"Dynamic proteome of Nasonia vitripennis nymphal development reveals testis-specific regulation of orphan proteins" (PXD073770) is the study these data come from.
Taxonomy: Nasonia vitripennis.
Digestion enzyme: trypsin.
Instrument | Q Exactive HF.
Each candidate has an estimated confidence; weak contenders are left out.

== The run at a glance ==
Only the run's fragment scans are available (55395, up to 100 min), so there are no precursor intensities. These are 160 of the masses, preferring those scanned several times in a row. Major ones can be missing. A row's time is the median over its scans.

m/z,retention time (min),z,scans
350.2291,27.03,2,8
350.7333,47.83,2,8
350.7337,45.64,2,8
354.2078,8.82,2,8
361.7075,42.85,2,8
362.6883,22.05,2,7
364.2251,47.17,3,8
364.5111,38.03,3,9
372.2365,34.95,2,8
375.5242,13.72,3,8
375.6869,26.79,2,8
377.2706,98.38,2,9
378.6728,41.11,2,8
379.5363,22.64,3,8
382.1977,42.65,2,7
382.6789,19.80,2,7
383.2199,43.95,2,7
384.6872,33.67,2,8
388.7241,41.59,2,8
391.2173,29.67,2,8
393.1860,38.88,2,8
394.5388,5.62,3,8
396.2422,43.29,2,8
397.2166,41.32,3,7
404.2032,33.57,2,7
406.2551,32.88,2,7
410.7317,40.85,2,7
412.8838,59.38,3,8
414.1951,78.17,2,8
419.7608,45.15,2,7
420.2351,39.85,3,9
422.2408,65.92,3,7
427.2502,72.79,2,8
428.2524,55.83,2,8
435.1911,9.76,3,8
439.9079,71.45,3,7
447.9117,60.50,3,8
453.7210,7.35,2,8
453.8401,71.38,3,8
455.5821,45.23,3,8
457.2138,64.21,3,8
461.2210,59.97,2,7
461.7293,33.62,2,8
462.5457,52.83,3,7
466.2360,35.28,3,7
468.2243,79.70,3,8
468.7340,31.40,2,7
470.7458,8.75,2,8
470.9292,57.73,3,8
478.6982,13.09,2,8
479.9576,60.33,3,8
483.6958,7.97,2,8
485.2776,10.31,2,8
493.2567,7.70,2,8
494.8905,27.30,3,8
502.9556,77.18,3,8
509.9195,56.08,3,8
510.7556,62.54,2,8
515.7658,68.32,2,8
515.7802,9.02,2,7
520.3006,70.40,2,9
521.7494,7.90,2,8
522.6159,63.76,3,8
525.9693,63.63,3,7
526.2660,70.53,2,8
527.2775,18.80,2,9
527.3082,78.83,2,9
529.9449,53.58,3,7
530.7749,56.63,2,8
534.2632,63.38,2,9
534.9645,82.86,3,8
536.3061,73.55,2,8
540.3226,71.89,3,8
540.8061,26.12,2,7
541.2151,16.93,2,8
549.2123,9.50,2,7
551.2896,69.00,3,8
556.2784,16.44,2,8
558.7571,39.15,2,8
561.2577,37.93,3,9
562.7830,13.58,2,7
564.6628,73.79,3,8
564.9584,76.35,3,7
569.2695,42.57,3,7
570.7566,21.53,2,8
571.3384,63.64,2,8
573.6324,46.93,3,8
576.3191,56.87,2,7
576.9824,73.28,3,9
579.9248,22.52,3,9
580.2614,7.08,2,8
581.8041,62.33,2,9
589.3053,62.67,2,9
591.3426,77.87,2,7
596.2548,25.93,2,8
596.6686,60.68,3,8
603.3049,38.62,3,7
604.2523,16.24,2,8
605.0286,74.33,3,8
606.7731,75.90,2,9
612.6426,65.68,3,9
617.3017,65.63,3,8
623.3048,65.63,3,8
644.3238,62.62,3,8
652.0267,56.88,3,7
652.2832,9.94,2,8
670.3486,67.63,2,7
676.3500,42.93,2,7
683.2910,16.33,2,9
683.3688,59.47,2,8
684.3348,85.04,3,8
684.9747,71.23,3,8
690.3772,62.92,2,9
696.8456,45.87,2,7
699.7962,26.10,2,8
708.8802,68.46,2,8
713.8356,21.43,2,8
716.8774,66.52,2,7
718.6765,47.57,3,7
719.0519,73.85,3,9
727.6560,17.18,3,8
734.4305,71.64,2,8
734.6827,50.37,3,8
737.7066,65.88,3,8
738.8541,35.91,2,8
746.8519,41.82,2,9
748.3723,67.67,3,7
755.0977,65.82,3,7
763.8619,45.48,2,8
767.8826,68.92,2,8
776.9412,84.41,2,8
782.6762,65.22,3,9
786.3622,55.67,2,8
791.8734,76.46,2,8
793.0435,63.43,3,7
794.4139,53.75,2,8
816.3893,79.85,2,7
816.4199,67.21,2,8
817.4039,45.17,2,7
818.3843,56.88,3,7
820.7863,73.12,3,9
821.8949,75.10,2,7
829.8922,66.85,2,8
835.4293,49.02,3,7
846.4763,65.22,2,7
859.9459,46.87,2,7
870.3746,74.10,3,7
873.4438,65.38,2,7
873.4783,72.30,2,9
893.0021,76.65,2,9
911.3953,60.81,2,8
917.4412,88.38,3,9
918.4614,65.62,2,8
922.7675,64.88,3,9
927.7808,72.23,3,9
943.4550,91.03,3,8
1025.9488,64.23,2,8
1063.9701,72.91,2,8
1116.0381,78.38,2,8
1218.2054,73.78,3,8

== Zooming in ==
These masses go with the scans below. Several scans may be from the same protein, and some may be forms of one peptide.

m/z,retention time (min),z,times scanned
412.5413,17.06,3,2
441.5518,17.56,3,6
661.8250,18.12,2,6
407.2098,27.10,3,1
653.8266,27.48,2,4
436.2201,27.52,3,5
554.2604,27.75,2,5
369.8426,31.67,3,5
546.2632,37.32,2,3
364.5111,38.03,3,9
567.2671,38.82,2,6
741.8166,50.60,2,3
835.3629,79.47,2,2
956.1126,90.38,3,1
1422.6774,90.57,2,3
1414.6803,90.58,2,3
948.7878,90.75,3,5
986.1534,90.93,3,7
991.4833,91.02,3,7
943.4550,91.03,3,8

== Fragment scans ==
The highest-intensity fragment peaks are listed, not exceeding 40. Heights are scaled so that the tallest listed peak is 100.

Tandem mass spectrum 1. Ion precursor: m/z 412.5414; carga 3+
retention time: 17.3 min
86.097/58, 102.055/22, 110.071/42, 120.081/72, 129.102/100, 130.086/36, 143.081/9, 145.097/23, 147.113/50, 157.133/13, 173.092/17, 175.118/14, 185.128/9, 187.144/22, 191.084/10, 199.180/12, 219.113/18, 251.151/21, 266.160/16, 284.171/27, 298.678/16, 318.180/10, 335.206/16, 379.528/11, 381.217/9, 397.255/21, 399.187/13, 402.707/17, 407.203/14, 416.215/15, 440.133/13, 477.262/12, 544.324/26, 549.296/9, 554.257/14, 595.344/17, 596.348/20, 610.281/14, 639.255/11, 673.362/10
Hits: {"KTADM[+15.9949]EFLHK": "99%"}
Source protein: Uncharacterized protein (A0A7M7IX93)
Interpreted peaks: y(1)-18 = 129.102 | imm. F = 120.081 | imm. L/I = 86.097 | y(1) = 147.113 | imm. H = 110.071 | y(1)-17 = 130.086 | y(2) = 284.171 | y(4) = 544.324 | int TA-28 = 145.097 | imm. E = 102.055 | y(3) = 397.255 | int LH = 251.151 | int TA = 173.092 | y(2)-18 = 266.160 | b(4) = 416.215 | y(9)^2 = 554.257 | b(4)-17 = 399.187 | y(5) = 673.362

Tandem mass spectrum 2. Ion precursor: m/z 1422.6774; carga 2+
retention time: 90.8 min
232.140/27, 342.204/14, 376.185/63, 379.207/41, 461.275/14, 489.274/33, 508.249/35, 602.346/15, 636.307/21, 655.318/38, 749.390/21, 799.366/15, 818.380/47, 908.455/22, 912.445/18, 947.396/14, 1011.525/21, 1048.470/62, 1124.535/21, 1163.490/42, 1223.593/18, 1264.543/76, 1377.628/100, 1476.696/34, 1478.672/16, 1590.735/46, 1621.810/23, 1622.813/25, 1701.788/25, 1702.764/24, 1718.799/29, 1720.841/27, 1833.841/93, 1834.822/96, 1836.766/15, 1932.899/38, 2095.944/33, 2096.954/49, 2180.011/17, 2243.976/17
Hits: {"IFDLLM[+15.9949]YVDQNVLTDTEYFEFGR": "99%"}
Source protein: Uncharacterized protein (A0A7M7IX93)
Interpreted peaks: y(11) = 1377.628 | y(15) = 1833.841 | y(10) = 1264.543 | b(3) = 376.185 | y(8) = 1048.470 | y(17) 13C = 2096.954 | y(6) = 818.380 | y(13) = 1590.735 | y(9) = 1163.490 | y(3) = 379.207 | y(5) = 655.318 | y(16) = 1932.899 | y(4) = 508.249 | y(12) = 1476.696 | y(17) = 2095.944 | b(4) = 489.274 | y(14) = 1718.799 | y(2) = 232.140 | b(6) = 749.390 | b(8) = 1011.525 | b(7) = 912.445 | b(5) = 602.346 | a(4) = 461.275 | int DLL = 342.204

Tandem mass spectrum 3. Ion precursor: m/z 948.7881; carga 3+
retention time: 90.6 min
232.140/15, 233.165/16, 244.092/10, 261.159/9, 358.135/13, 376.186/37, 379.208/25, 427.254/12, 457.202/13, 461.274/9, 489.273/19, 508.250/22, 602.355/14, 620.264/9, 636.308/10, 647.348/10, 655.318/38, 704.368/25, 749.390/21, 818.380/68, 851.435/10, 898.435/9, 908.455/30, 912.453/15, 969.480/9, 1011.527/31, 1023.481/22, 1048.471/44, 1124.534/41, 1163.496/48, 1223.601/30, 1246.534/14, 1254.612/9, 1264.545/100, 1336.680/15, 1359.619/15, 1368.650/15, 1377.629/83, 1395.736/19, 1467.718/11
The same neutral mass as scan 2, at another charge and at about the same time. Recurring here: scan 2's y(3), y(4), y(5), y(6), y(8), y(9), y(10) and y(11).
Hits: {"IFDLLM[+15.9949]YVDQNVLTDTEYFEFGR": "99%"}
Source protein: Uncharacterized protein (A0A7M7IX93)
Interpreted peaks: y(10) = 1264.545 | y(11) = 1377.629 | y(6) = 818.380 | y(9) = 1163.496 | y(8) = 1048.471 | y(5) = 655.318 | b(3) = 376.186 | b(8) = 1011.527 | y(3) = 379.208 | y(4) = 508.250 | b(6) = 749.390 | b(4) = 489.273 | a(2) = 233.165 | y(2) = 232.140 | b(7) = 912.453 | y(11)-18 = 1359.619 | b(11) = 1368.650 | y(10)-18 = 1246.534 | b(5) = 602.355 | int VDQN = 457.202 | int DQN = 358.135 | b(12) = 1467.718 | int DQ = 244.092 | b(2) = 261.159 | b(10) = 1254.612 | a(4) = 461.274
Apparently also in the isolation window: IALEPSASIEIVGDIIVTDGFGSQSGIR, 3+, precursor 948.84. Ions: b(4) = 427.254 | y(6) = 647.348 | y(7) = 704.368 | y(8) = 851.435 | y(9) = 908.455 | y(10) = 1023.481 | y(11) = 1124.534 | y(12) = 1223.601 | y(13) = 1336.680 | b(14) = 1395.736

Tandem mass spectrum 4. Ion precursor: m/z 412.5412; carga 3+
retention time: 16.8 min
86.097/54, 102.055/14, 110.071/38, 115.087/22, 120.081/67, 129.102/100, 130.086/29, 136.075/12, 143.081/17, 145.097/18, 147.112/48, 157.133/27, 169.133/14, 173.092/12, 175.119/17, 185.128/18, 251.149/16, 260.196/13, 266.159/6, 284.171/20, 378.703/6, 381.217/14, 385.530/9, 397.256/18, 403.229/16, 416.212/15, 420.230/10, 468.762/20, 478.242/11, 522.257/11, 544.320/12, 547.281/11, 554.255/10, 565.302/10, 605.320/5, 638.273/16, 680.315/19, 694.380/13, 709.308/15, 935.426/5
The same precursor as scan 1 and at about the same time. Recurring here: that scan's b(4), y(1), y(2), y(3), y(4) and y(9)^2.
Hits: {"KTADM[+15.9949]EFLHK": "99%"}
Source protein: Uncharacterized protein (A0A7M7IX93)
Interpreted peaks: y(1)-18 = 129.102 | imm. F = 120.081 | imm. L/I = 86.097 | y(1) = 147.112 | imm. H = 110.071 | y(1)-17 = 130.086 | y(2) = 284.171 | y(3) = 397.256 | b(4) = 416.212 | imm. E = 102.055 | y(4) = 544.320 | y(9)-64^2 = 522.257 | y(9)^2 = 554.255 | y(2)-18 = 266.159 | y(7) = 935.426

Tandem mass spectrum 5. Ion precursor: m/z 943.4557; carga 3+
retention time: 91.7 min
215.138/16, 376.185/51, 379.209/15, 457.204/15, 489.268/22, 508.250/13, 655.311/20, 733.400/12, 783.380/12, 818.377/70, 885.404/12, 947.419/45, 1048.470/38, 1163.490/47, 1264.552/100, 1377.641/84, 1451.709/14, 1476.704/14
Relative to scan 2, the neutral mass is about 15.99 Da lighter. Recurring here: scan 2's y(4), y(5), y(6), y(8), y(9), y(10), y(11) and y(12). Shifted by that mass: scan 2's b(6) to 733.400.
Hits: {"IFDLLMYVDQNVLTDTEYFEFGR": "99%"}
Source protein: Uncharacterized protein (A0A7M7IX93)
Interpreted peaks: y(10) = 1264.552 | y(11) = 1377.641 | y(6) = 818.377 | b(3) = 376.185 | y(9) = 1163.490 | y(7) = 947.419 | y(8) = 1048.470 | b(4) = 489.268 | y(5) = 655.311 | int LT = 215.138 | int VDQN = 457.204 | y(3) = 379.209 | y(12) = 1476.704 | b(12) = 1451.709 | y(4) = 508.250 | b(6) = 733.400

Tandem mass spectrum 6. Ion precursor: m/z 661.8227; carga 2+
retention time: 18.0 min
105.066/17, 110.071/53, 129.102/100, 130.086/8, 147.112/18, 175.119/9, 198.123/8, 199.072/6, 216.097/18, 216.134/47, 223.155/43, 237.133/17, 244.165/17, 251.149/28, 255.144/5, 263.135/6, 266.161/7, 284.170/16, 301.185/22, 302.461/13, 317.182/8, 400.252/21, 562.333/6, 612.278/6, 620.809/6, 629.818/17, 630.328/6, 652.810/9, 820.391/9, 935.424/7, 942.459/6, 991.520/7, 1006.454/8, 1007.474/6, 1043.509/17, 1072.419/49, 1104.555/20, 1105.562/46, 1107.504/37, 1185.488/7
Compared with scan 4, the neutral mass is about 87.03 Da heavier. The peaks in common include scan 4's y(1), y(2) and y(7).
Hits: {"SKTADM[+15.9949]EFLHK": "99%"}
Source protein: Uncharacterized protein (A0A7M7IX93)
Interpreted peaks: y(1)-18 = 129.102 | imm. H = 110.071 | b(2) = 216.134 | y(9) = 1107.504 | int KTA = 301.185 | y(1) = 147.112 | y(9)-64 = 1043.509 | prec-64^2 = 629.818 | y(2) = 284.170 | y(6) = 820.391 | prec-18^2 = 652.810 | y(8) = 1006.454 | y(1)-17 = 130.086 | b(3) = 317.182 | b(2)-18 = 198.123 | y(2)-18 = 266.161 | y(7) = 935.424 | y(8)-64 = 942.459

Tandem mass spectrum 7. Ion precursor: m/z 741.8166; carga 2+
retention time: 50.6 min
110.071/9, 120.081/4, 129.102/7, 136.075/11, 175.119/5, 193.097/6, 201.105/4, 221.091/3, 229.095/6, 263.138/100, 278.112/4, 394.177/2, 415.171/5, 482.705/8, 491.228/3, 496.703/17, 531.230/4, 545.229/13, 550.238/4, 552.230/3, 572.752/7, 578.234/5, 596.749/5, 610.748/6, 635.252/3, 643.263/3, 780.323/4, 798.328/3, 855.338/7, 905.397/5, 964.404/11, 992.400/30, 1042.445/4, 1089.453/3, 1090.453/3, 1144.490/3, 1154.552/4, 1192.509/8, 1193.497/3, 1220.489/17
Hits: {"GYGYHGYGHPMPF": "99%"}
Source protein: a variant or close relative of Uncharacterized protein (A0A7M7IX93)
Interpreted peaks: y(2) = 263.138 | b(9) = 992.400 | b(11) = 1220.489 | b(9)^2 = 496.703 | b(10)^2 = 545.229 | imm. Y = 136.075 | a(9) = 964.404 | imm. H = 110.071 | b(8) = 855.338 | b(11)^2 = 610.748 | a(2) = 193.097 | int GYHG = 415.171 | b(5) = 578.234 | y(8) = 905.397 | a(5) = 550.238 | y(9) = 1042.445 | imm. F = 120.081 | b(3) = 278.112 | y(4) = 491.228 | b(2) = 221.091 | b(10) 13C = 1090.453 | b(6) = 635.252 | b(10) = 1089.453 | y(3) = 394.177

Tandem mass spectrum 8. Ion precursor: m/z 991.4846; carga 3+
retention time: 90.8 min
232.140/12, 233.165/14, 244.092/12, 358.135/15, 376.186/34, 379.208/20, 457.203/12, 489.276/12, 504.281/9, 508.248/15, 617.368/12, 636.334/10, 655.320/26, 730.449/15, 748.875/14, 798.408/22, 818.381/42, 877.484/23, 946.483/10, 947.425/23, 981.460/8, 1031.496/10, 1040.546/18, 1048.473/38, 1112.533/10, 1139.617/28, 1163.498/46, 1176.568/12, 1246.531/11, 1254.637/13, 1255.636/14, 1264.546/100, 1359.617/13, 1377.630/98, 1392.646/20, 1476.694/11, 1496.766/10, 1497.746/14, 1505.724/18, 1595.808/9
Relative to scan 3, this peptide measures about 128.09 Da heavier. The peaks in common include scan 3's y(3), y(4), y(5), y(6), y(8), y(9), y(10) and y(11). Shifted by that mass: scan 3's b(3) to 504.281 (b(4) here), b(4) to 617.368 (b(5) here), b(5) to 730.449 (b(6) here), b(6) to 877.484 (b(7) here), b(7) to 1040.546 (b(8) here).
Hits: {"KIFDLLM[+15.9949]YVDQNVLTDTEYFEFGR": "99%"}
Source protein: Uncharacterized protein (A0A7M7IX93)
Interpreted peaks: y(10) = 1264.546 | y(11) = 1377.630 | y(9) = 1163.498 | y(6) = 818.381 | y(8) = 1048.473 | int IFD = 376.186 | b(9) = 1139.617 | y(5) = 655.320 | b(7) = 877.484 | y(7) = 947.425 | b(13)^2 = 798.408 | y(3) = 379.208 | b(8) = 1040.546 | y(4) = 508.248 | b(6) = 730.449 | int DQN = 358.135 | b(10) 13C = 1255.636 | b(12)^2 = 748.875 | b(10) = 1254.637 | y(11)-18 = 1359.617 | int VDQN = 457.203 | y(2) = 232.140 | b(5) = 617.368 | int DQ = 244.092 | y(10)-18 = 1246.531 | y(12) = 1476.694 | b(13) = 1595.808 | b(4) = 504.281

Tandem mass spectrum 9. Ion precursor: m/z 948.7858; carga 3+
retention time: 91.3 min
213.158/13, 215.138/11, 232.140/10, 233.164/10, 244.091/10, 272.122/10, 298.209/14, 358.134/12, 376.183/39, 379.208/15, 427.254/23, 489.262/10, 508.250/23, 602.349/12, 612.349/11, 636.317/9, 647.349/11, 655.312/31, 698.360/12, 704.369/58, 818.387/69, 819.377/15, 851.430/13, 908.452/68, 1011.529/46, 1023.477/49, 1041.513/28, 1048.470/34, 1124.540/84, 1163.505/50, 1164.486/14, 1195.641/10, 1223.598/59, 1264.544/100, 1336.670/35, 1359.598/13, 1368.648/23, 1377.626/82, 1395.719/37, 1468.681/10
The same neutral mass as scan 2, at another charge. Recurring here: that scan's y(3), y(4), y(5), y(6), y(8), y(9), y(10) and y(11).
Hits: {"IFDLLM[+15.9949]YVDQNVLTDTEYFEFGR": "99%"}
Source protein: Uncharacterized protein (A0A7M7IX93)
Interpreted peaks: y(10) = 1264.544 | y(11) = 1377.626 | y(6) = 818.387 | y(9) = 1163.505 | b(8) = 1011.529 | b(3) = 376.183 | y(8) = 1048.470 | y(5) = 655.312 | b(11) = 1368.648 | y(4) = 508.250 | y(3) = 379.208 | y(11)-18 = 1359.598 | int VL = 213.158 | int DQN = 358.134 | b(5) = 602.349 | int LT = 215.138 | b(4) = 489.262 | y(2) = 232.140 | int DQ = 244.091 | a(2) = 233.164
Apparently also in the isolation window: IALEPSASIEIVGDIIVTDGFGSQSGIR, 3+, precursor 948.84. Ions: b(3) = 298.209 | b(4) = 427.254 | y(6) = 647.349 | y(7) = 704.369 | y(8) = 851.430 | y(9) = 908.452 | y(10) = 1023.477 | y(12) = 1223.598

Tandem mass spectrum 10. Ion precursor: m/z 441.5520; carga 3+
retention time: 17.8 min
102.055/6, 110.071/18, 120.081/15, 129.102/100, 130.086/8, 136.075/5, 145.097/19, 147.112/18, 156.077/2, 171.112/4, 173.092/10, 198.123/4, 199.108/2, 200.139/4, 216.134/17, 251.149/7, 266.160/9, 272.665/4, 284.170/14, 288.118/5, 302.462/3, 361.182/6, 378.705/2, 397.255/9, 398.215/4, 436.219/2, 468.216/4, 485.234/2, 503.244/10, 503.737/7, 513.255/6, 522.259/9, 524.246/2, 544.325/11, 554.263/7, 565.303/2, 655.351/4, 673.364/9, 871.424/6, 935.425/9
The same neutral mass as scan 6, in a different charge state and at about the same time. The peaks in common include scan 6's b(2), y(1), y(2) and y(7).
Hits: {"SKTADM[+15.9949]EFLHK": "99%"}
Source protein: Uncharacterized protein (A0A7M7IX93)
Interpreted peaks: y(1)-18 = 129.102 | int TA-28 = 145.097 | imm. H = 110.071 | y(1) = 147.112 | b(2) = 216.134 | imm. F = 120.081 | y(2) = 284.170 | y(4) = 544.325 | int TA = 173.092 | b(5) = 503.244 | y(5) = 673.364 | y(2)-18 = 266.160 | y(9)-64^2 = 522.259 | y(7) = 935.425 | y(3) = 397.255 | y(1)-17 = 130.086 | y(9)^2 = 554.263 | y(8)^2 = 503.737 | int LH = 251.149 | imm. E = 102.055 | y(7)-64 = 871.424 | int TAD = 288.118 | y(7)^2 = 468.216 | b(2)-18 = 198.123 | y(4)^2 = 272.665 | y(5)-18 = 655.351 | int FLH = 398.215 | b(5)-18 = 485.234 | y(7)-64^2 = 436.219 | b(2)-17 = 199.108

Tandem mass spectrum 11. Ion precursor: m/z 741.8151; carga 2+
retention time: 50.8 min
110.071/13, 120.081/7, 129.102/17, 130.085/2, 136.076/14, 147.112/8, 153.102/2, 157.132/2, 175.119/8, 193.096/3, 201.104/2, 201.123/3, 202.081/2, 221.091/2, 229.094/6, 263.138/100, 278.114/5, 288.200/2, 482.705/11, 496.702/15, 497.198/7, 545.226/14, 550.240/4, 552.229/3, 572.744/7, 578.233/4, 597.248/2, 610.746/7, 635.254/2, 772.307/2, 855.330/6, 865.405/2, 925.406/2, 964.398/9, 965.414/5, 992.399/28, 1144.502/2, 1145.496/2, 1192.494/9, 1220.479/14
Same precursor as scan 7 and at about the same time. The peaks in common include scan 7's b(6), b(8), b(9), b(9)^2, b(10)^2, b(11), b(11)^2 and y(2).
Hits: {"GYGYHGYGHPMPF": "99%"}
Source protein: a variant or close relative of Uncharacterized protein (A0A7M7IX93)
Interpreted peaks: y(2) = 263.138 | b(9) = 992.399 | b(9)^2 = 496.702 | b(11) = 1220.479 | b(10)^2 = 545.226 | imm. Y = 136.076 | imm. H = 110.071 | a(9) = 964.398 | a(11) = 1192.494 | imm. F = 120.081 | b(11)^2 = 610.746 | b(8) = 855.330 | b(3) = 278.114 | a(5) = 550.240 | b(5) = 578.233 | a(2) = 193.096 | b(6) = 635.254 | b(2) = 221.091

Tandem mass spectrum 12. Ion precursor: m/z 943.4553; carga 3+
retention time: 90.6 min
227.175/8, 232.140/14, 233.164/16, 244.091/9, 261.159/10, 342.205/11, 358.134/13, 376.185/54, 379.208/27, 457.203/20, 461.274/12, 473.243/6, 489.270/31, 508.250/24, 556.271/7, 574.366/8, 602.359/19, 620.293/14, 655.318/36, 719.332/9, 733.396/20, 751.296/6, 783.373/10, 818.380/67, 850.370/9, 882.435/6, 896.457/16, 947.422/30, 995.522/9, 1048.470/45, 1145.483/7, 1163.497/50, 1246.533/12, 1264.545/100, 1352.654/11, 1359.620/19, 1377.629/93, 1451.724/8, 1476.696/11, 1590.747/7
The same precursor as scan 5. The peaks in common include scan 5's y(5), y(6), y(7), y(8), y(9), y(10), y(11) and y(12).
Hits: {"IFDLLMYVDQNVLTDTEYFEFGR": "99%"}
Source protein: Uncharacterized protein (A0A7M7IX93)
Interpreted peaks: y(10) = 1264.545 | y(11) = 1377.629 | y(6) = 818.380 | b(3) = 376.185 | y(9) = 1163.497 | y(8) = 1048.470 | y(5) = 655.318 | b(4) = 489.270 | y(7) = 947.422 | y(3) = 379.208 | y(4) = 508.250 | int VDQN = 457.203 | b(6) = 733.396 | b(5) = 602.359 | y(11)-18 = 1359.620 | b(7) = 896.457 | a(2) = 233.164 | y(2) = 232.140 | int DQN = 358.134 | y(10)-18 = 1246.533 | a(4) = 461.274 | b(11) = 1352.654 | y(12) = 1476.696 | b(2) = 261.159 | int DQ = 244.091 | b(8) = 995.522 | int LL = 227.175 | b(12) = 1451.724 | y(9)-18 = 1145.483 | y(13) = 1590.747 | int DLLM = 473.243

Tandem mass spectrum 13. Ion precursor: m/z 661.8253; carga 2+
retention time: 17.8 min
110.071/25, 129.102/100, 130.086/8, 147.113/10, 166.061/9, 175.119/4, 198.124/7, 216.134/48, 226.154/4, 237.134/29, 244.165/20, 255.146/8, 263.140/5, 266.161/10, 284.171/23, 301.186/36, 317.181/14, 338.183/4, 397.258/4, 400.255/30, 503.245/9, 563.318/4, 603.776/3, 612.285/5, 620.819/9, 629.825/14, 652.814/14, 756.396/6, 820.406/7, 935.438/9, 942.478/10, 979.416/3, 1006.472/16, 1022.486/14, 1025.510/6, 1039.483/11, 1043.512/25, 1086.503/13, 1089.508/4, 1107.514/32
The same neutral mass as scan 10, at another charge and at about the same time. Recurring here: that scan's b(2), b(5), y(1), y(2), y(3) and y(7).
Hits: {"SKTADM[+15.9949]EFLHK": "99%"}
Source protein: Uncharacterized protein (A0A7M7IX93)
Interpreted peaks: y(1)-18 = 129.102 | b(2) = 216.134 | int KTA = 301.186 | y(9) = 1107.514 | imm. H = 110.071 | y(9)-64 = 1043.512 | y(2) = 284.171 | y(8) = 1006.472 | prec-18^2 = 652.814 | prec-64^2 = 629.825 | b(3) = 317.181 | b(9) = 1039.483 | y(2)-18 = 266.161 | y(1) = 147.113 | b(5) = 503.245 | y(7) = 935.438 | y(1)-17 = 130.086 | b(2)-18 = 198.124 | y(6) = 820.406 | y(9)-18 = 1089.508 | y(3) = 397.258

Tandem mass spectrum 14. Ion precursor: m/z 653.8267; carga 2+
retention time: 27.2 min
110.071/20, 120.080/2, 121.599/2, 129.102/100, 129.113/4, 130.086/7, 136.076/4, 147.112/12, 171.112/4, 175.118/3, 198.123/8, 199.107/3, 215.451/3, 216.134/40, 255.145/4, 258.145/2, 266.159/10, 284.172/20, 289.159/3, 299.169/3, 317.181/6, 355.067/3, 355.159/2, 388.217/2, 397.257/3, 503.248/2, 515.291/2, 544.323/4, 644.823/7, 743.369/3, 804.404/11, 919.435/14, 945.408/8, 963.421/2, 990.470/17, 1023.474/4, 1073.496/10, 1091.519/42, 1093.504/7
Relative to scan 6, the neutral mass is about 15.99 Da lighter. Shared peaks include scan 6's b(2), b(3), y(1) and y(2). Shifted by that mass: that scan's y(6) to 804.404, y(7) to 919.435, y(8) to 990.470, y(9) to 1091.519.
Hits: {"SKTADMEFLHK": "99%"}
Source protein: Uncharacterized protein (A0A7M7IX93)
Interpreted peaks: y(1)-18 = 129.102 | y(9) = 1091.519 | b(2) = 216.134 | y(2) = 284.172 | imm. H = 110.071 | y(8) = 990.470 | y(7) = 919.435 | y(1) = 147.112 | y(6) = 804.404 | y(9)-18 = 1073.496 | y(2)-18 = 266.159 | b(2)-18 = 198.123 | prec-18^2 = 644.823 | y(1)-17 = 130.086 | b(3) = 317.181 | y(4) = 544.323 | b(9) = 1023.474 | b(3)-18 = 299.169 | y(3) = 397.257 | b(2)-17 = 199.107 | b(4) = 388.217 | imm. F = 120.080 | b(5) = 503.248

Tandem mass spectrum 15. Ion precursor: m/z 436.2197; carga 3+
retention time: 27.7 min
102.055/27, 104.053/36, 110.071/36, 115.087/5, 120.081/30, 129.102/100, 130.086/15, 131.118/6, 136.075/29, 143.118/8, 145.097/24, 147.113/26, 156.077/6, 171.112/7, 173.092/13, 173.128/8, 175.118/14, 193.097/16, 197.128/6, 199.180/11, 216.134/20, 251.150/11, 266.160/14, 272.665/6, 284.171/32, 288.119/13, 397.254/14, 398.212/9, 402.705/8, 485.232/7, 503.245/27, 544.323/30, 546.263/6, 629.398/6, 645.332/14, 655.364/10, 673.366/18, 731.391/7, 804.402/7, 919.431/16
Same neutral mass as scan 14, in a different charge state and at about the same time. Shared peaks include scan 14's b(2), b(5), y(1), y(2), y(3), y(4), y(6) and y(7).
Hits: {"SKTADMEFLHK": "99%"}
Source protein: Uncharacterized protein (A0A7M7IX93)
Interpreted peaks: y(1)-18 = 129.102 | imm. H = 110.071 | imm. M = 104.053 | y(2) = 284.171 | y(4) = 544.323 | imm. F = 120.081 | b(5) = 503.245 | imm. E = 102.055 | y(1) = 147.113 | int TA-28 = 145.097 | b(2) = 216.134 | y(5) = 673.366 | y(7) = 919.431 | y(1)-17 = 130.086 | y(2)-18 = 266.160 | y(3) = 397.254 | int TAD = 288.119 | int TA = 173.092 | int LH = 251.150 | y(6)^2 = 402.705 | y(6) = 804.402 | b(5)-18 = 485.232 | y(9)^2 = 546.263 | y(4)^2 = 272.665

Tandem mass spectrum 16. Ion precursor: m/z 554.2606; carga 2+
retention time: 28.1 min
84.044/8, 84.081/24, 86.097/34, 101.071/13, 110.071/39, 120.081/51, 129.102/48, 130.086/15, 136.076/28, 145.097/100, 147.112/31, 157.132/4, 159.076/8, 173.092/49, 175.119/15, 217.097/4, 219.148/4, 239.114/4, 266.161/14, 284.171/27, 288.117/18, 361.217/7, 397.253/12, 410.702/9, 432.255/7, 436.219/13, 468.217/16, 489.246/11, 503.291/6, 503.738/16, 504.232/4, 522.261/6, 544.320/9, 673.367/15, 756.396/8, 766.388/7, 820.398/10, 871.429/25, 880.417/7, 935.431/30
Compared with scan 4, the neutral mass is about 128.10 Da lighter. The peaks in common include that scan's y(1), y(2), y(3), y(4) and y(7). Moved by the same mass: that scan's b(4) to 288.117 (b(3) here).
Hits: {"TADM[+15.9949]EFLHK": "99%"}
Source protein: Uncharacterized protein (A0A7M7IX93)
Interpreted peaks: a(2) = 145.097 | imm. F = 120.081 | b(2) = 173.092 | y(1)-18 = 129.102 | imm. H = 110.071 | imm. L/I = 86.097 | y(1) = 147.112 | y(7) = 935.431 | y(2) = 284.171 | y(7)-64 = 871.429 | imm. K-17 = 84.081 | b(3) = 288.117 | y(8)^2 = 503.738 | y(7)^2 = 468.217 | y(5) = 673.367 | y(1)-17 = 130.086 | y(2)-18 = 266.161 | y(7)-64^2 = 436.219 | y(3) = 397.253 | y(6) = 820.398 | y(4) = 544.320 | y(6)^2 = 410.702 | y(6)-64 = 756.396 | imm. E-18 = 84.044 | prec-64^2 = 522.261

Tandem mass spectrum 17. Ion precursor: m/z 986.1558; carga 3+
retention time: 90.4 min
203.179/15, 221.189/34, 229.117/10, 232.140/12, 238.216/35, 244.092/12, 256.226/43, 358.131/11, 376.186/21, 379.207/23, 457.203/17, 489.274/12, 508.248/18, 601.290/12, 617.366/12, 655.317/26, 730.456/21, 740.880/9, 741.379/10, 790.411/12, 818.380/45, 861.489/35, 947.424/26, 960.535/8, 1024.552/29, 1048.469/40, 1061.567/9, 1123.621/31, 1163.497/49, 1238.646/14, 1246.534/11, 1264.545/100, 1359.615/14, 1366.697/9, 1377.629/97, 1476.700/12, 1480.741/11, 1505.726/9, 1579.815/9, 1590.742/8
Compared with scan 8, this peptide measures about 15.99 Da lighter. The peaks in common include scan 8's y(5), y(6), y(7), y(8), y(9), y(10), y(11) and y(12). Moved by the same mass, divided by the ion's charge: that scan's b(7) to 861.489, b(8) to 1024.552, b(9) to 1123.621, b(10) to 1238.646, b(12)^2 to 740.880.
Hits: {"KIFDLLMYVDQNVLTDTEYFEFGR": "99%"}
Source protein: Uncharacterized protein (A0A7M7IX93)
Interpreted peaks: y(10) = 1264.545 | y(11) = 1377.629 | y(9) = 1163.497 | y(6) = 818.380 | y(8) = 1048.469 | b(7) = 861.489 | b(9) = 1123.621 | b(8) = 1024.552 | y(5) = 655.317 | y(7) = 947.424 | y(3) = 379.207 | int IFD = 376.186 | y(4) = 508.248 | int VDQN = 457.203 | b(10) = 1238.646 | y(11)-18 = 1359.615 | b(13)^2 = 790.411 | y(2) = 232.140 | int DQ = 244.092 | b(5) = 617.366 | y(12) = 1476.700 | y(10)-18 = 1246.534 | b(12) = 1480.741 | b(12)^2 13C = 741.379 | int DL = 229.117 | b(13) = 1579.815 | b(11) = 1366.697 | b(12)^2 = 740.880 | y(13) = 1590.742

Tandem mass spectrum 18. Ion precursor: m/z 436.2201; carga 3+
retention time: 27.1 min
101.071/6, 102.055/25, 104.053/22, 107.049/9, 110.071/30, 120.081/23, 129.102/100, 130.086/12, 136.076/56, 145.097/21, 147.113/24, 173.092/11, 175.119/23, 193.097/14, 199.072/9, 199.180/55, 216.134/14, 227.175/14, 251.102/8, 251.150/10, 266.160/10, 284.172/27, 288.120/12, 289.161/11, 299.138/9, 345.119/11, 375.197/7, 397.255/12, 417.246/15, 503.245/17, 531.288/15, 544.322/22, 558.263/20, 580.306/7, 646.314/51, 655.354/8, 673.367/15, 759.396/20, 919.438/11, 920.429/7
The same neutral mass as scan 14, in a different charge state and at about the same time. Shared peaks include scan 14's b(2), b(5), y(1), y(2), y(3), y(4) and y(7).
Hits: {"SKTADMEFLHK": "99%"}
Source protein: Uncharacterized protein (A0A7M7IX93)
Interpreted peaks: y(1)-18 = 129.102 | imm. H = 110.071 | y(2) = 284.172 | imm. E = 102.055 | y(1) = 147.113 | imm. F = 120.081 | imm. M = 104.053 | y(4) = 544.322 | b(5) = 503.245 | y(5) = 673.367 | b(2) = 216.134 | y(1)-17 = 130.086 | int TAD = 288.120 | y(3) = 397.255 | y(7) = 919.438 | y(2)-18 = 266.160 | y(5)-18 = 655.354

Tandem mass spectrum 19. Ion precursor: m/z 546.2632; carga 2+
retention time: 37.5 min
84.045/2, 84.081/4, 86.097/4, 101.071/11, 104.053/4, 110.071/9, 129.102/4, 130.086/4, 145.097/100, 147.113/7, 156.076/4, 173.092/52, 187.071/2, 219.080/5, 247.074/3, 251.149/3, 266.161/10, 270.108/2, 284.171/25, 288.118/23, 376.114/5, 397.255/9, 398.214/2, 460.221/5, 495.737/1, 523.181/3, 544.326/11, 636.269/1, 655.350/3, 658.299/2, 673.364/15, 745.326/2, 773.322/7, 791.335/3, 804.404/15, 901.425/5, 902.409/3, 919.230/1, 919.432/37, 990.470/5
Against scan 16, this peptide measures about 15.99 Da lighter. Recurring here: that scan's b(2), b(3), y(1), y(2), y(3), y(4) and y(5). Shifted by that mass, divided by the ion's charge: scan 16's y(6) to 804.404, y(7) to 919.432, y(7)^2 to 460.221, y(8)^2 to 495.737.
Hits: {"TADMEFLHK": "99%"}
Source protein: Uncharacterized protein (A0A7M7IX93)
Interpreted peaks: a(2) = 145.097 | b(2) = 173.092 | y(7) = 919.432 | y(2) = 284.171 | b(3) = 288.118 | y(6) = 804.404 | y(5) = 673.364 | y(4) = 544.326 | y(2)-18 = 266.161 | imm. H = 110.071 | y(3) = 397.255 | y(1) = 147.113 | int DM-28 = 219.080 | y(7)^2 = 460.221 | y(8) = 990.470 | y(7)-18 = 901.425 | int DME = 376.114 | y(1)-18 = 129.102 | y(1)-17 = 130.086 | imm. K-17 = 84.081 | imm. L/I = 86.097 | imm. M = 104.053 | int DMEF = 523.181 | y(5)-18 = 655.350 | int LH = 251.149 | y(7)-17 = 902.409 | int DM = 247.074 | b(3)-18 = 270.108 | int AD = 187.071 | imm. E-18 = 84.045 | y(8)^2 = 495.737

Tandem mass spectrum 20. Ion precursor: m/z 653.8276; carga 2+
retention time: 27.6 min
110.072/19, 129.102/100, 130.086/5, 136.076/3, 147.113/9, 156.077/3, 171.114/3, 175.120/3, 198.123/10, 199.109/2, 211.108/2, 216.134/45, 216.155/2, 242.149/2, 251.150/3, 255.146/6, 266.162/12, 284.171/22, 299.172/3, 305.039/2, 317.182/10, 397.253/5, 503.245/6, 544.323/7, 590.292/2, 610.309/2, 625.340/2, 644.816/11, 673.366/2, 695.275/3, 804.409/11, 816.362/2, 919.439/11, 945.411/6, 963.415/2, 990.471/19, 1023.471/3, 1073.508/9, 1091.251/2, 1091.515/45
Same precursor as scan 14 and at about the same time. Recurring here: scan 14's y(1), y(2), y(3), y(4), y(6), y(7), y(8) and y(9).
Hits: {"SKTADMEFLHK": "99%"}
Source protein: Uncharacterized protein (A0A7M7IX93)
Interpreted peaks: y(1)-18 = 129.102 | b(2) = 216.134 | y(9) = 1091.515 | y(2) = 284.171 | imm. H = 110.072 | y(8) = 990.471 | y(2)-18 = 266.162 | y(6) = 804.409 | y(7) = 919.439 | prec-18^2 = 644.816 | b(2)-18 = 198.123 | b(3) = 317.182 | y(9)-18 = 1073.508 | y(1) = 147.113 | y(4) = 544.323 | b(5) = 503.245 | y(1)-17 = 130.086 | y(3) = 397.253 | b(9) = 1023.471 | b(3)-18 = 299.172 | int LH = 251.150 | y(5) = 673.366 | y(10)^2 = 610.309 | b(2)-17 = 199.109

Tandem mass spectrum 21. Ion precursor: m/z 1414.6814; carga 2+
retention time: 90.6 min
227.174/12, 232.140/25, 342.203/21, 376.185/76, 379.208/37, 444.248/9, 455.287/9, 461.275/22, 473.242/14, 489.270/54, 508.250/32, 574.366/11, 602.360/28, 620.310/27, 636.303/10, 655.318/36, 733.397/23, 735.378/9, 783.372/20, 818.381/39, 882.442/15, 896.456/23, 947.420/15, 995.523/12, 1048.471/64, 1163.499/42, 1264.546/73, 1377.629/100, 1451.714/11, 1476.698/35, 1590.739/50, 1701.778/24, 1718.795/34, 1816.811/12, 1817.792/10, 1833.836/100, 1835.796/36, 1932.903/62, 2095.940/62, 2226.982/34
The same neutral mass as scan 5, at another charge. The peaks in common include scan 5's y(5), y(6), y(7), y(8), y(9), y(10), y(11) and y(12).
Hits: {"IFDLLMYVDQNVLTDTEYFEFGR": "99%"}
Source protein: Uncharacterized protein (A0A7M7IX93)
Interpreted peaks: y(11) = 1377.629 | y(15) = 1833.836 | b(3) = 376.185 | y(10) = 1264.546 | y(8) = 1048.471 | y(16) = 1932.903 | y(17) = 2095.940 | b(4) = 489.270 | y(13) = 1590.739 | y(9) = 1163.499 | y(6) = 818.381 | y(3) = 379.208 | y(5) = 655.318 | y(12) = 1476.698 | y(18) = 2226.982 | y(14) = 1718.795 | y(4) = 508.250 | y(2) = 232.140 | y(14)-17 = 1701.778 | b(7) = 896.456 | b(6) = 733.397 | a(4) = 461.275 | int DLL = 342.203 | y(7) = 947.420 | int DLLM = 473.242 | int LL = 227.174 | y(15)-17 = 1816.811 | b(8) = 995.523 | b(12) = 1451.714

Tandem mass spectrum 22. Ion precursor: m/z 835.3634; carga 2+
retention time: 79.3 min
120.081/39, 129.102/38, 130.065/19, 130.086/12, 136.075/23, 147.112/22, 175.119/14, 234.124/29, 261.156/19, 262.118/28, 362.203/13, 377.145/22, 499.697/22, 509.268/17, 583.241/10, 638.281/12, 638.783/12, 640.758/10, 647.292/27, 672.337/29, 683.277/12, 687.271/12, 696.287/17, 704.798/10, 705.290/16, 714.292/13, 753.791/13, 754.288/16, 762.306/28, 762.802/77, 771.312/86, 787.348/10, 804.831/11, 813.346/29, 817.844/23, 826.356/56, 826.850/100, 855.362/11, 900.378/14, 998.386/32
Hits: {"NFDIAANVDYFTNK + a calcium ion in place of two protons (+37.947 Da) (site open)": "90%"}
Source protein: Uncharacterized protein (A0A7M7IX93)
Interpreted peaks: prec-17^2 = 826.850 | prec-18^2 = 826.356 | imm. F = 120.081 | y(1)-18 = 129.102 | b(9) = 998.386 | y(5) = 672.337 | a(2) = 234.124 | b(2) = 262.118 | y(11)^2 = 647.292 | imm. Y = 136.075 | b(3) = 377.145 | y(1) = 147.112 | y(2) = 261.156 | y(12)-17^2 = 696.287 | y(4) = 509.268 | y(3) = 362.203 | y(11)-17^2 = 638.783 | y(11)-18^2 = 638.281 | y(1)-17 = 130.086 | y(12)^2 = 704.798

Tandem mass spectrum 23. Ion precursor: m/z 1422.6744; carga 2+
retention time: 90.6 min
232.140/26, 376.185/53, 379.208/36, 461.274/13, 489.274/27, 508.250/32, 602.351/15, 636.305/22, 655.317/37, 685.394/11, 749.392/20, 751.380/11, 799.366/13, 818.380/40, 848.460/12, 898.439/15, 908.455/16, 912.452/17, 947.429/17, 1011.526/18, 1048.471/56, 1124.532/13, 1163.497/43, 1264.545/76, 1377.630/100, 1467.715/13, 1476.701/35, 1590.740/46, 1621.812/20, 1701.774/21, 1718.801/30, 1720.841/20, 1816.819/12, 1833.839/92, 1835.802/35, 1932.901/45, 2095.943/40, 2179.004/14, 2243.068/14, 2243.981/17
The same neutral mass as scan 9, in a different charge state. Shared peaks include that scan's y(3), y(4), y(5), y(6), y(8), y(9), y(10) and y(11).
Hits: {"IFDLLM[+15.9949]YVDQNVLTDTEYFEFGR": "99%"}
Source protein: Uncharacterized protein (A0A7M7IX93)
Interpreted peaks: y(11) = 1377.630 | y(15) = 1833.839 | y(10) = 1264.545 | y(8) = 1048.471 | b(3) = 376.185 | y(13) = 1590.740 | y(16) = 1932.901 | y(9) = 1163.497 | y(6) = 818.380 | y(17) = 2095.943 | y(5) = 655.317 | y(3) = 379.208 | y(12) = 1476.701 | y(4) = 508.250 | y(14) = 1718.801 | b(4) = 489.274 | y(2) = 232.140 | y(14)-17 = 1701.774 | b(6) = 749.392 | b(8) = 1011.526 | b(7) = 912.452 | y(7) = 947.429 | b(5) = 602.351 | y(18)-64 = 2179.004 | b(12) = 1467.715 | a(4) = 461.274 | b(6)-64 = 685.394

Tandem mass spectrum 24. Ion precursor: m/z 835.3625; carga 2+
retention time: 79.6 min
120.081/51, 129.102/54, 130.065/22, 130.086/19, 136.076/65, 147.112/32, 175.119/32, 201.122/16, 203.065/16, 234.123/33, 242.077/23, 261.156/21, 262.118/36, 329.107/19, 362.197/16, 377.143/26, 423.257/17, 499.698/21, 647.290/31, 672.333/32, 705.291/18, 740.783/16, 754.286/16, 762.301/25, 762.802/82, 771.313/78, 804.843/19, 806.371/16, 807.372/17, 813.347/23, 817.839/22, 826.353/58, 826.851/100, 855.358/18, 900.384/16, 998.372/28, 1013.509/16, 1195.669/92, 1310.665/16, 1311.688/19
Hits: unknown

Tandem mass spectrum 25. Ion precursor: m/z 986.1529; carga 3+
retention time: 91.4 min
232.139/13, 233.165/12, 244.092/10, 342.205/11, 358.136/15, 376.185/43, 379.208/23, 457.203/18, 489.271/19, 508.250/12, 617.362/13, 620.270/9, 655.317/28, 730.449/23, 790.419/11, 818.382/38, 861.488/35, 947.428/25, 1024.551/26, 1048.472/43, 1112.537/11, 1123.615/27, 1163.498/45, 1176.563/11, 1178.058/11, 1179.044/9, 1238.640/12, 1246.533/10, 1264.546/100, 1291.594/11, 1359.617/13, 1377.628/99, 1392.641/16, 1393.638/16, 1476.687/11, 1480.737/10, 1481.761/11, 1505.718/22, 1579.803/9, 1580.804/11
Same precursor as scan 17. The peaks in common include scan 17's y(5), y(6), y(7), y(8), y(9), y(10), y(11) and y(12).
Hits: {"KIFDLLMYVDQNVLTDTEYFEFGR": "99%"}
Source protein: Uncharacterized protein (A0A7M7IX93)
Interpreted peaks: y(10) = 1264.546 | y(11) = 1377.628 | y(9) = 1163.498 | int IFD = 376.185 | y(8) = 1048.472 | y(6) = 818.382 | b(7) = 861.488 | y(5) = 655.317 | b(9) = 1123.615 | b(8) = 1024.551 | y(7) = 947.428 | y(3) = 379.208 | b(6) = 730.449 | int IFDL = 489.271 | int VDQN = 457.203 | int DQN = 358.136 | y(11)-18 = 1359.617 | y(2) = 232.139 | b(5) = 617.362 | y(4) = 508.250 | b(10) = 1238.640 | y(12) = 1476.687 | b(13) 13C = 1580.804 | b(12) = 1480.737 | y(10)-18 = 1246.533 | int DQ = 244.092 | b(13) = 1579.803

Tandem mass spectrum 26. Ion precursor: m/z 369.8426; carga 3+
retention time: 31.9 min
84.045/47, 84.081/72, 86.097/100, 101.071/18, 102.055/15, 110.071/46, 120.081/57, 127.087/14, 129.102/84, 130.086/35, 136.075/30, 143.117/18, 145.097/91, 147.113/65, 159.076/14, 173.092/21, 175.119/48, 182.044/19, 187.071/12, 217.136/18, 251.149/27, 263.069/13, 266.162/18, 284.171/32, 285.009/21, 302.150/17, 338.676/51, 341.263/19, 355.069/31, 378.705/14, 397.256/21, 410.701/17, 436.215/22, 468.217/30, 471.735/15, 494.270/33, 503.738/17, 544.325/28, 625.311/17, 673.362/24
The same neutral mass as scan 16, in a different charge state, but 4 min later. The peaks in common include scan 16's y(1), y(2), y(3), y(4), y(5), y(6)^2, y(7)^2 and y(8)^2.
Hits: {"TADM[+15.9949]EFLHK": "99%"}
Source protein: Uncharacterized protein (A0A7M7IX93)
Interpreted peaks: imm. L/I = 86.097 | a(2) = 145.097 | y(1)-18 = 129.102 | imm. K-17 = 84.081 | y(1) = 147.113 | imm. F = 120.081 | imm. E-18 = 84.045 | imm. H = 110.071 | y(1)-17 = 130.086 | y(2) = 284.171 | y(7)^2 = 468.217 | y(4) = 544.325 | int LH = 251.149 | y(5) = 673.362 | y(7)-64^2 = 436.215 | b(2) = 173.092 | y(3) = 397.256 | y(2)-18 = 266.162 | y(6)^2 = 410.701 | y(8)^2 = 503.738 | imm. E = 102.055 | y(8)-64^2 = 471.735 | y(6)-64^2 = 378.705 | int AD-28 = 159.076 | int DM[+15.9949] = 263.069 | int AD = 187.071

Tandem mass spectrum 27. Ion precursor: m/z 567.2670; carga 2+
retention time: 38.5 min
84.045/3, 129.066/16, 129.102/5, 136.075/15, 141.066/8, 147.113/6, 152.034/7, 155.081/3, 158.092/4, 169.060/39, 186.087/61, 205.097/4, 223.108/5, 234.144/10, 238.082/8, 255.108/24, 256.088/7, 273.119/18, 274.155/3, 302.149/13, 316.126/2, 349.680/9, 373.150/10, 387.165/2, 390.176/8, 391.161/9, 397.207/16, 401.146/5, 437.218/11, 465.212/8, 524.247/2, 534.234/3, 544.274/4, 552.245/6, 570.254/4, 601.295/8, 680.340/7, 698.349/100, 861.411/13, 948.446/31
Hits: {"GQSYPGFYSK": "99%"}
Source protein: Uncharacterized protein (A0A7M7IX93)
Interpreted peaks: y(6) = 698.349 | b(2) = 186.087 | b(2)-17 = 169.060 | y(8) = 948.446 | b(3)-18 = 255.108 | b(3) = 273.119 | y(3) = 397.207 | imm. Y = 136.075 | y(7) = 861.411 | int PGF = 302.149 | y(2) = 234.144 | y(6)^2 = 349.680 | int YPGF = 465.212 | y(5) = 601.295 | b(3)-17 = 256.088 | y(6)-18 = 680.340 | int PGFYS = 552.245 | y(1) = 147.113 | y(1)-18 = 129.102 | a(2) = 158.092 | y(4) = 544.274 | int GF = 205.097 | imm. Q-17 = 84.045 | int PG = 155.081

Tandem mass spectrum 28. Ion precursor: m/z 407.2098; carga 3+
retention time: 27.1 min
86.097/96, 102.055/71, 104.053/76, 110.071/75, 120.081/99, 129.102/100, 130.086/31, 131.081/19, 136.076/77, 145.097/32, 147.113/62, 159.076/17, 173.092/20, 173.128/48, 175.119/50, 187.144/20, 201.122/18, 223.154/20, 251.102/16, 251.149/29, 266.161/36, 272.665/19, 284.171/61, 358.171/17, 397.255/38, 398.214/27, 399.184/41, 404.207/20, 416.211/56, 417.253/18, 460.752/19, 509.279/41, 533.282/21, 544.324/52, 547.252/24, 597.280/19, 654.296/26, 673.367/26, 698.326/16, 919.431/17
Compared with scan 4, this peptide measures about 15.99 Da lighter. Shared peaks include that scan's b(4), y(1), y(2), y(3) and y(4). Shifted by that mass: that scan's y(7) to 919.431.
Hits: {"KTADMEFLHK": "99%"}
Source protein: Uncharacterized protein (A0A7M7IX93)
Interpreted peaks: y(1)-18 = 129.102 | imm. F = 120.081 | imm. L/I = 86.097 | imm. M = 104.053 | imm. H = 110.071 | imm. E = 102.055 | y(1) = 147.113 | y(2) = 284.171 | b(4) = 416.211 | y(4) = 544.324 | b(4)-17 = 399.184 | y(3) = 397.255 | y(2)-18 = 266.161 | int TA-28 = 145.097 | y(1)-17 = 130.086 | int LH = 251.149 | int FLH = 398.214 | y(5) = 673.367 | b(5) = 547.252 | int TA = 173.092 | int LH-28 = 223.154 | y(4)^2 = 272.665 | y(7) = 919.431

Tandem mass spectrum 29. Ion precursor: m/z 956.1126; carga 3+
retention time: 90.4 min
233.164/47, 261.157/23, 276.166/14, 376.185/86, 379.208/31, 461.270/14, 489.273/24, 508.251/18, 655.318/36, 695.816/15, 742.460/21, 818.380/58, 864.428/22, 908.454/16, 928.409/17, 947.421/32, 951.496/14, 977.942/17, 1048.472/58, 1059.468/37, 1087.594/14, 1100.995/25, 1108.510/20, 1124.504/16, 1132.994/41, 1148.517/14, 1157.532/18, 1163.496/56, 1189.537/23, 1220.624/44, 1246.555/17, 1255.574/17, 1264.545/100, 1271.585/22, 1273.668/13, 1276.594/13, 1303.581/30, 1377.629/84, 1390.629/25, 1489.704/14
Compared with scan 3, this peptide measures about 21.97 Da heavier. Recurring here: that scan's y(3), y(4), y(5), y(6), y(8), y(9), y(10) and y(11). Shifted by that mass: that scan's b(10) to 1276.594, b(11) to 1390.629, b(12) to 1489.704.
Hits: {"IFDLLM[+15.9949]YVDQNVLTDTEYFEFGR with a sodium ion in place of a proton (+21.982 Da) (unlocalised)": "90%"}
Source protein: Uncharacterized protein (A0A7M7IX93)
Interpreted peaks: y(10) = 1264.545 | b(3) = 376.185 | y(11) = 1377.629 | y(8) = 1048.472 | y(6) = 818.380 | y(9) = 1163.496 | a(2) = 233.164 | y(18)^2 = 1132.994 | y(17)^2 = 1059.468 | y(5) = 655.318 | y(7) = 947.421 | y(3) = 379.208 | y(21)^2 = 1303.581 | b(11) = 1390.629 | y(18)-64^2 = 1100.995 | b(4) = 489.273 | b(2) = 261.157 | y(19)^2 = 1189.537 | y(21)-64^2 = 1271.585 | y(19)-64^2 = 1157.532 | y(4) = 508.251 | y(16)^2 = 977.942 | y(15)^2 = 928.409 | b(12) = 1489.704 | b(9) = 1148.517 | b(10) = 1276.594

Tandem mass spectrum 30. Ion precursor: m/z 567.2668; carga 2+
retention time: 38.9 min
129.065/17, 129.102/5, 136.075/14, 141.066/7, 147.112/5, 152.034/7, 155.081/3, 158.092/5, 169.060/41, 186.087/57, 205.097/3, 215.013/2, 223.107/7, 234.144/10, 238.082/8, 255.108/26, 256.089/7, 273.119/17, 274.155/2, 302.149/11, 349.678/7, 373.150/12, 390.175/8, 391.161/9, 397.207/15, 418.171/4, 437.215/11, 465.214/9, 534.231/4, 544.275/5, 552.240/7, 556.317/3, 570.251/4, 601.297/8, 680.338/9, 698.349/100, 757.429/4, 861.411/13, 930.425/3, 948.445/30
Same precursor as scan 27 and at about the same time. The peaks in common include that scan's y(2), y(3), y(4), y(5), y(6), y(6)^2, y(7) and y(8).
Hits: {"GQSYPGFYSK": "99%"}
Source protein: Uncharacterized protein (A0A7M7IX93)
Interpreted peaks: y(6) = 698.349 | b(2) = 186.087 | b(2)-17 = 169.060 | y(8) = 948.445 | b(3)-18 = 255.108 | b(3) = 273.119 | y(3) = 397.207 | imm. Y = 136.075 | y(7) = 861.411 | int PGF = 302.149 | y(2) = 234.144 | int YPGF = 465.214 | y(6)-18 = 680.338 | y(5) = 601.297 | y(6)^2 = 349.678 | b(3)-17 = 256.089 | int PGFYS = 552.240 | y(4) = 544.275 | a(2) = 158.092 | y(1) = 147.112 | y(1)-18 = 129.102 | b(4)-18 = 418.171 | int GF = 205.097 | int PG = 155.081 | y(8)-18 = 930.425

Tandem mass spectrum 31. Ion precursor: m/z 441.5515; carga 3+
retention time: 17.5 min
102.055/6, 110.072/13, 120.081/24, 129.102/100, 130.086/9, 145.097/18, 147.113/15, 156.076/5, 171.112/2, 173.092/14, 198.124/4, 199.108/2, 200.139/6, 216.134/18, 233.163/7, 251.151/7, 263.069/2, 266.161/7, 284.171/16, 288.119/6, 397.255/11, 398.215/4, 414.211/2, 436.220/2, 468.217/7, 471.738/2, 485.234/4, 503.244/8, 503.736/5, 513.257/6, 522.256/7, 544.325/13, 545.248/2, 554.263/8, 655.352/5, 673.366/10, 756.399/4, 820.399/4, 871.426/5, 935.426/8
Same precursor as scan 10 and at about the same time. Shared peaks include scan 10's y(2), y(3), y(4), y(5), y(7), y(7)^2, y(8)^2 and y(9)^2.
Hits: {"SKTADM[+15.9949]EFLHK": "99%"}
Source protein: Uncharacterized protein (A0A7M7IX93)
Interpreted peaks: y(1)-18 = 129.102 | imm. F = 120.081 | int TA-28 = 145.097 | b(2) = 216.134 | y(2) = 284.171 | y(1) = 147.113 | int TA = 173.092 | imm. H = 110.072 | y(4) = 544.325 | y(3) = 397.255 | y(5) = 673.366 | y(1)-17 = 130.086 | y(9)^2 = 554.263 | b(5) = 503.244 | y(7) = 935.426 | int LH = 251.151 | y(2)-18 = 266.161 | y(7)^2 = 468.217 | imm. E = 102.055 | int TAD = 288.119 | y(5)-18 = 655.352 | y(8)^2 = 503.736 | y(7)-64 = 871.426 | b(2)-18 = 198.124 | int FLH = 398.215 | b(5)-18 = 485.234 | y(6)-64 = 756.399 | y(6) = 820.399 | b(2)-17 = 199.108 | y(8)-64^2 = 471.738 | int DM[+15.9949] = 263.069 | y(7)-64^2 = 436.220

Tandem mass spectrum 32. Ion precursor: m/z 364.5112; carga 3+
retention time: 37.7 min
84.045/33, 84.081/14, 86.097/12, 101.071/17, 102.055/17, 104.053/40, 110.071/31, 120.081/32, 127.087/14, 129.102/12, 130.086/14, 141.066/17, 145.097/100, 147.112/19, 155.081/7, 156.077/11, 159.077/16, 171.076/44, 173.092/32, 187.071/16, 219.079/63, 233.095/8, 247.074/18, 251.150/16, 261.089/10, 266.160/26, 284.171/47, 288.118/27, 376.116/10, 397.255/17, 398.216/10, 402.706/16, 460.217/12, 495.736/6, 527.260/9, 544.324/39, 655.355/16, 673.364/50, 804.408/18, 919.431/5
The same neutral mass as scan 19, at another charge and at about the same time. The peaks in common include scan 19's y(2), y(3), y(4), y(5), y(6), y(7), y(7)^2 and y(8)^2.
Hits: {"TADMEFLHK": "99%"}
Source protein: Uncharacterized protein (A0A7M7IX93)
Interpreted peaks: a(2) = 145.097 | int DM-28 = 219.079 | y(5) = 673.364 | y(2) = 284.171 | imm. M = 104.053 | y(4) = 544.324 | imm. E-18 = 84.045 | b(2) = 173.092 | imm. F = 120.081 | imm. H = 110.071 | b(3) = 288.118 | y(2)-18 = 266.160 | y(1) = 147.112 | int DM = 247.074 | y(6) = 804.408 | imm. E = 102.055 | y(3) = 397.255 | int AD-28 = 159.077 | int AD = 187.071 | y(6)^2 = 402.706 | y(5)-18 = 655.355 | int LH = 251.150 | imm. K-17 = 84.081 | y(1)-17 = 130.086 | imm. L/I = 86.097 | y(1)-18 = 129.102 | y(7)^2 = 460.217 | int FLH = 398.216 | int DME = 376.116 | int ME = 261.089 | int EFLH = 527.260 | int ME-28 = 233.095 | b(2)-18 = 155.081 | y(8)^2 = 495.736 | y(7) = 919.431

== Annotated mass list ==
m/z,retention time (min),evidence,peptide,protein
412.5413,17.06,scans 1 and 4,KTADM[+15.9949]EFLHK,Uncharacterized protein (A0A7M7IX93)
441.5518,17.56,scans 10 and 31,SKTADM[+15.9949]EFLHK,Uncharacterized protein (A0A7M7IX93)
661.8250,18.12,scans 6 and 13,SKTADM[+15.9949]EFLHK,Uncharacterized protein (A0A7M7IX93)
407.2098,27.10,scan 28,KTADMEFLHK,Uncharacterized protein (A0A7M7IX93)
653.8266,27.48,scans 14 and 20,SKTADMEFLHK,Uncharacterized protein (A0A7M7IX93)
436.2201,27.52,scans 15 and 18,SKTADMEFLHK,Uncharacterized protein (A0A7M7IX93)
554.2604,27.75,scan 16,TADM[+15.9949]EFLHK,Uncharacterized protein (A0A7M7IX93)
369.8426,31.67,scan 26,TADM[+15.9949]EFLHK,Uncharacterized protein (A0A7M7IX93)
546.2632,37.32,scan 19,TADMEFLHK,Uncharacterized protein (A0A7M7IX93)
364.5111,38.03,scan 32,TADMEFLHK,Uncharacterized protein (A0A7M7IX93)
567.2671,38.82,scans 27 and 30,GQSYPGFYSK,Uncharacterized protein (A0A7M7IX93)
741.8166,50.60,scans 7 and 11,GYGYHGYGHPMPF,a variant or close relative of Uncharacterized protein (A0A7M7IX93)
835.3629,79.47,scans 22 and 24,"NFDIAANVDYFTNK and a calcium ion in place of two protons (+37.947 Da), position not fixed by the fragments",Uncharacterized protein (A0A7M7IX93)
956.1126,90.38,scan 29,"IFDLLM[+15.9949]YVDQNVLTDTEYFEFGR and a sodium ion in place of a proton (+21.982 Da), position not fixed by the fragments",Uncharacterized protein (A0A7M7IX93)
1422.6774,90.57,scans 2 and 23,IFDLLM[+15.9949]YVDQNVLTDTEYFEFGR,Uncharacterized protein (A0A7M7IX93)
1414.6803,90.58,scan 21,IFDLLMYVDQNVLTDTEYFEFGR,Uncharacterized protein (A0A7M7IX93)
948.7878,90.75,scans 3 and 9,IFDLLM[+15.9949]YVDQNVLTDTEYFEFGR,Uncharacterized protein (A0A7M7IX93)
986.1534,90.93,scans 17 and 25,KIFDLLMYVDQNVLTDTEYFEFGR,Uncharacterized protein (A0A7M7IX93)
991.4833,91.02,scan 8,KIFDLLM[+15.9949]YVDQNVLTDTEYFEFGR,Uncharacterized protein (A0A7M7IX93)
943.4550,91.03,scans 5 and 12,IFDLLMYVDQNVLTDTEYFEFGR,Uncharacterized protein (A0A7M7IX93)

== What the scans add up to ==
- Scans 1, 2, 3, 4, 5, 6, 7, 8, 9, 10, 11, 12, 13, 14, 15, 16, 17, 18, 19, 20, 21, 22, 23, 25, 26, 27, 28, 29, 30, 31 and 32: 8 peptides of Uncharacterized protein (A0A7M7IX93) or of its close relatives.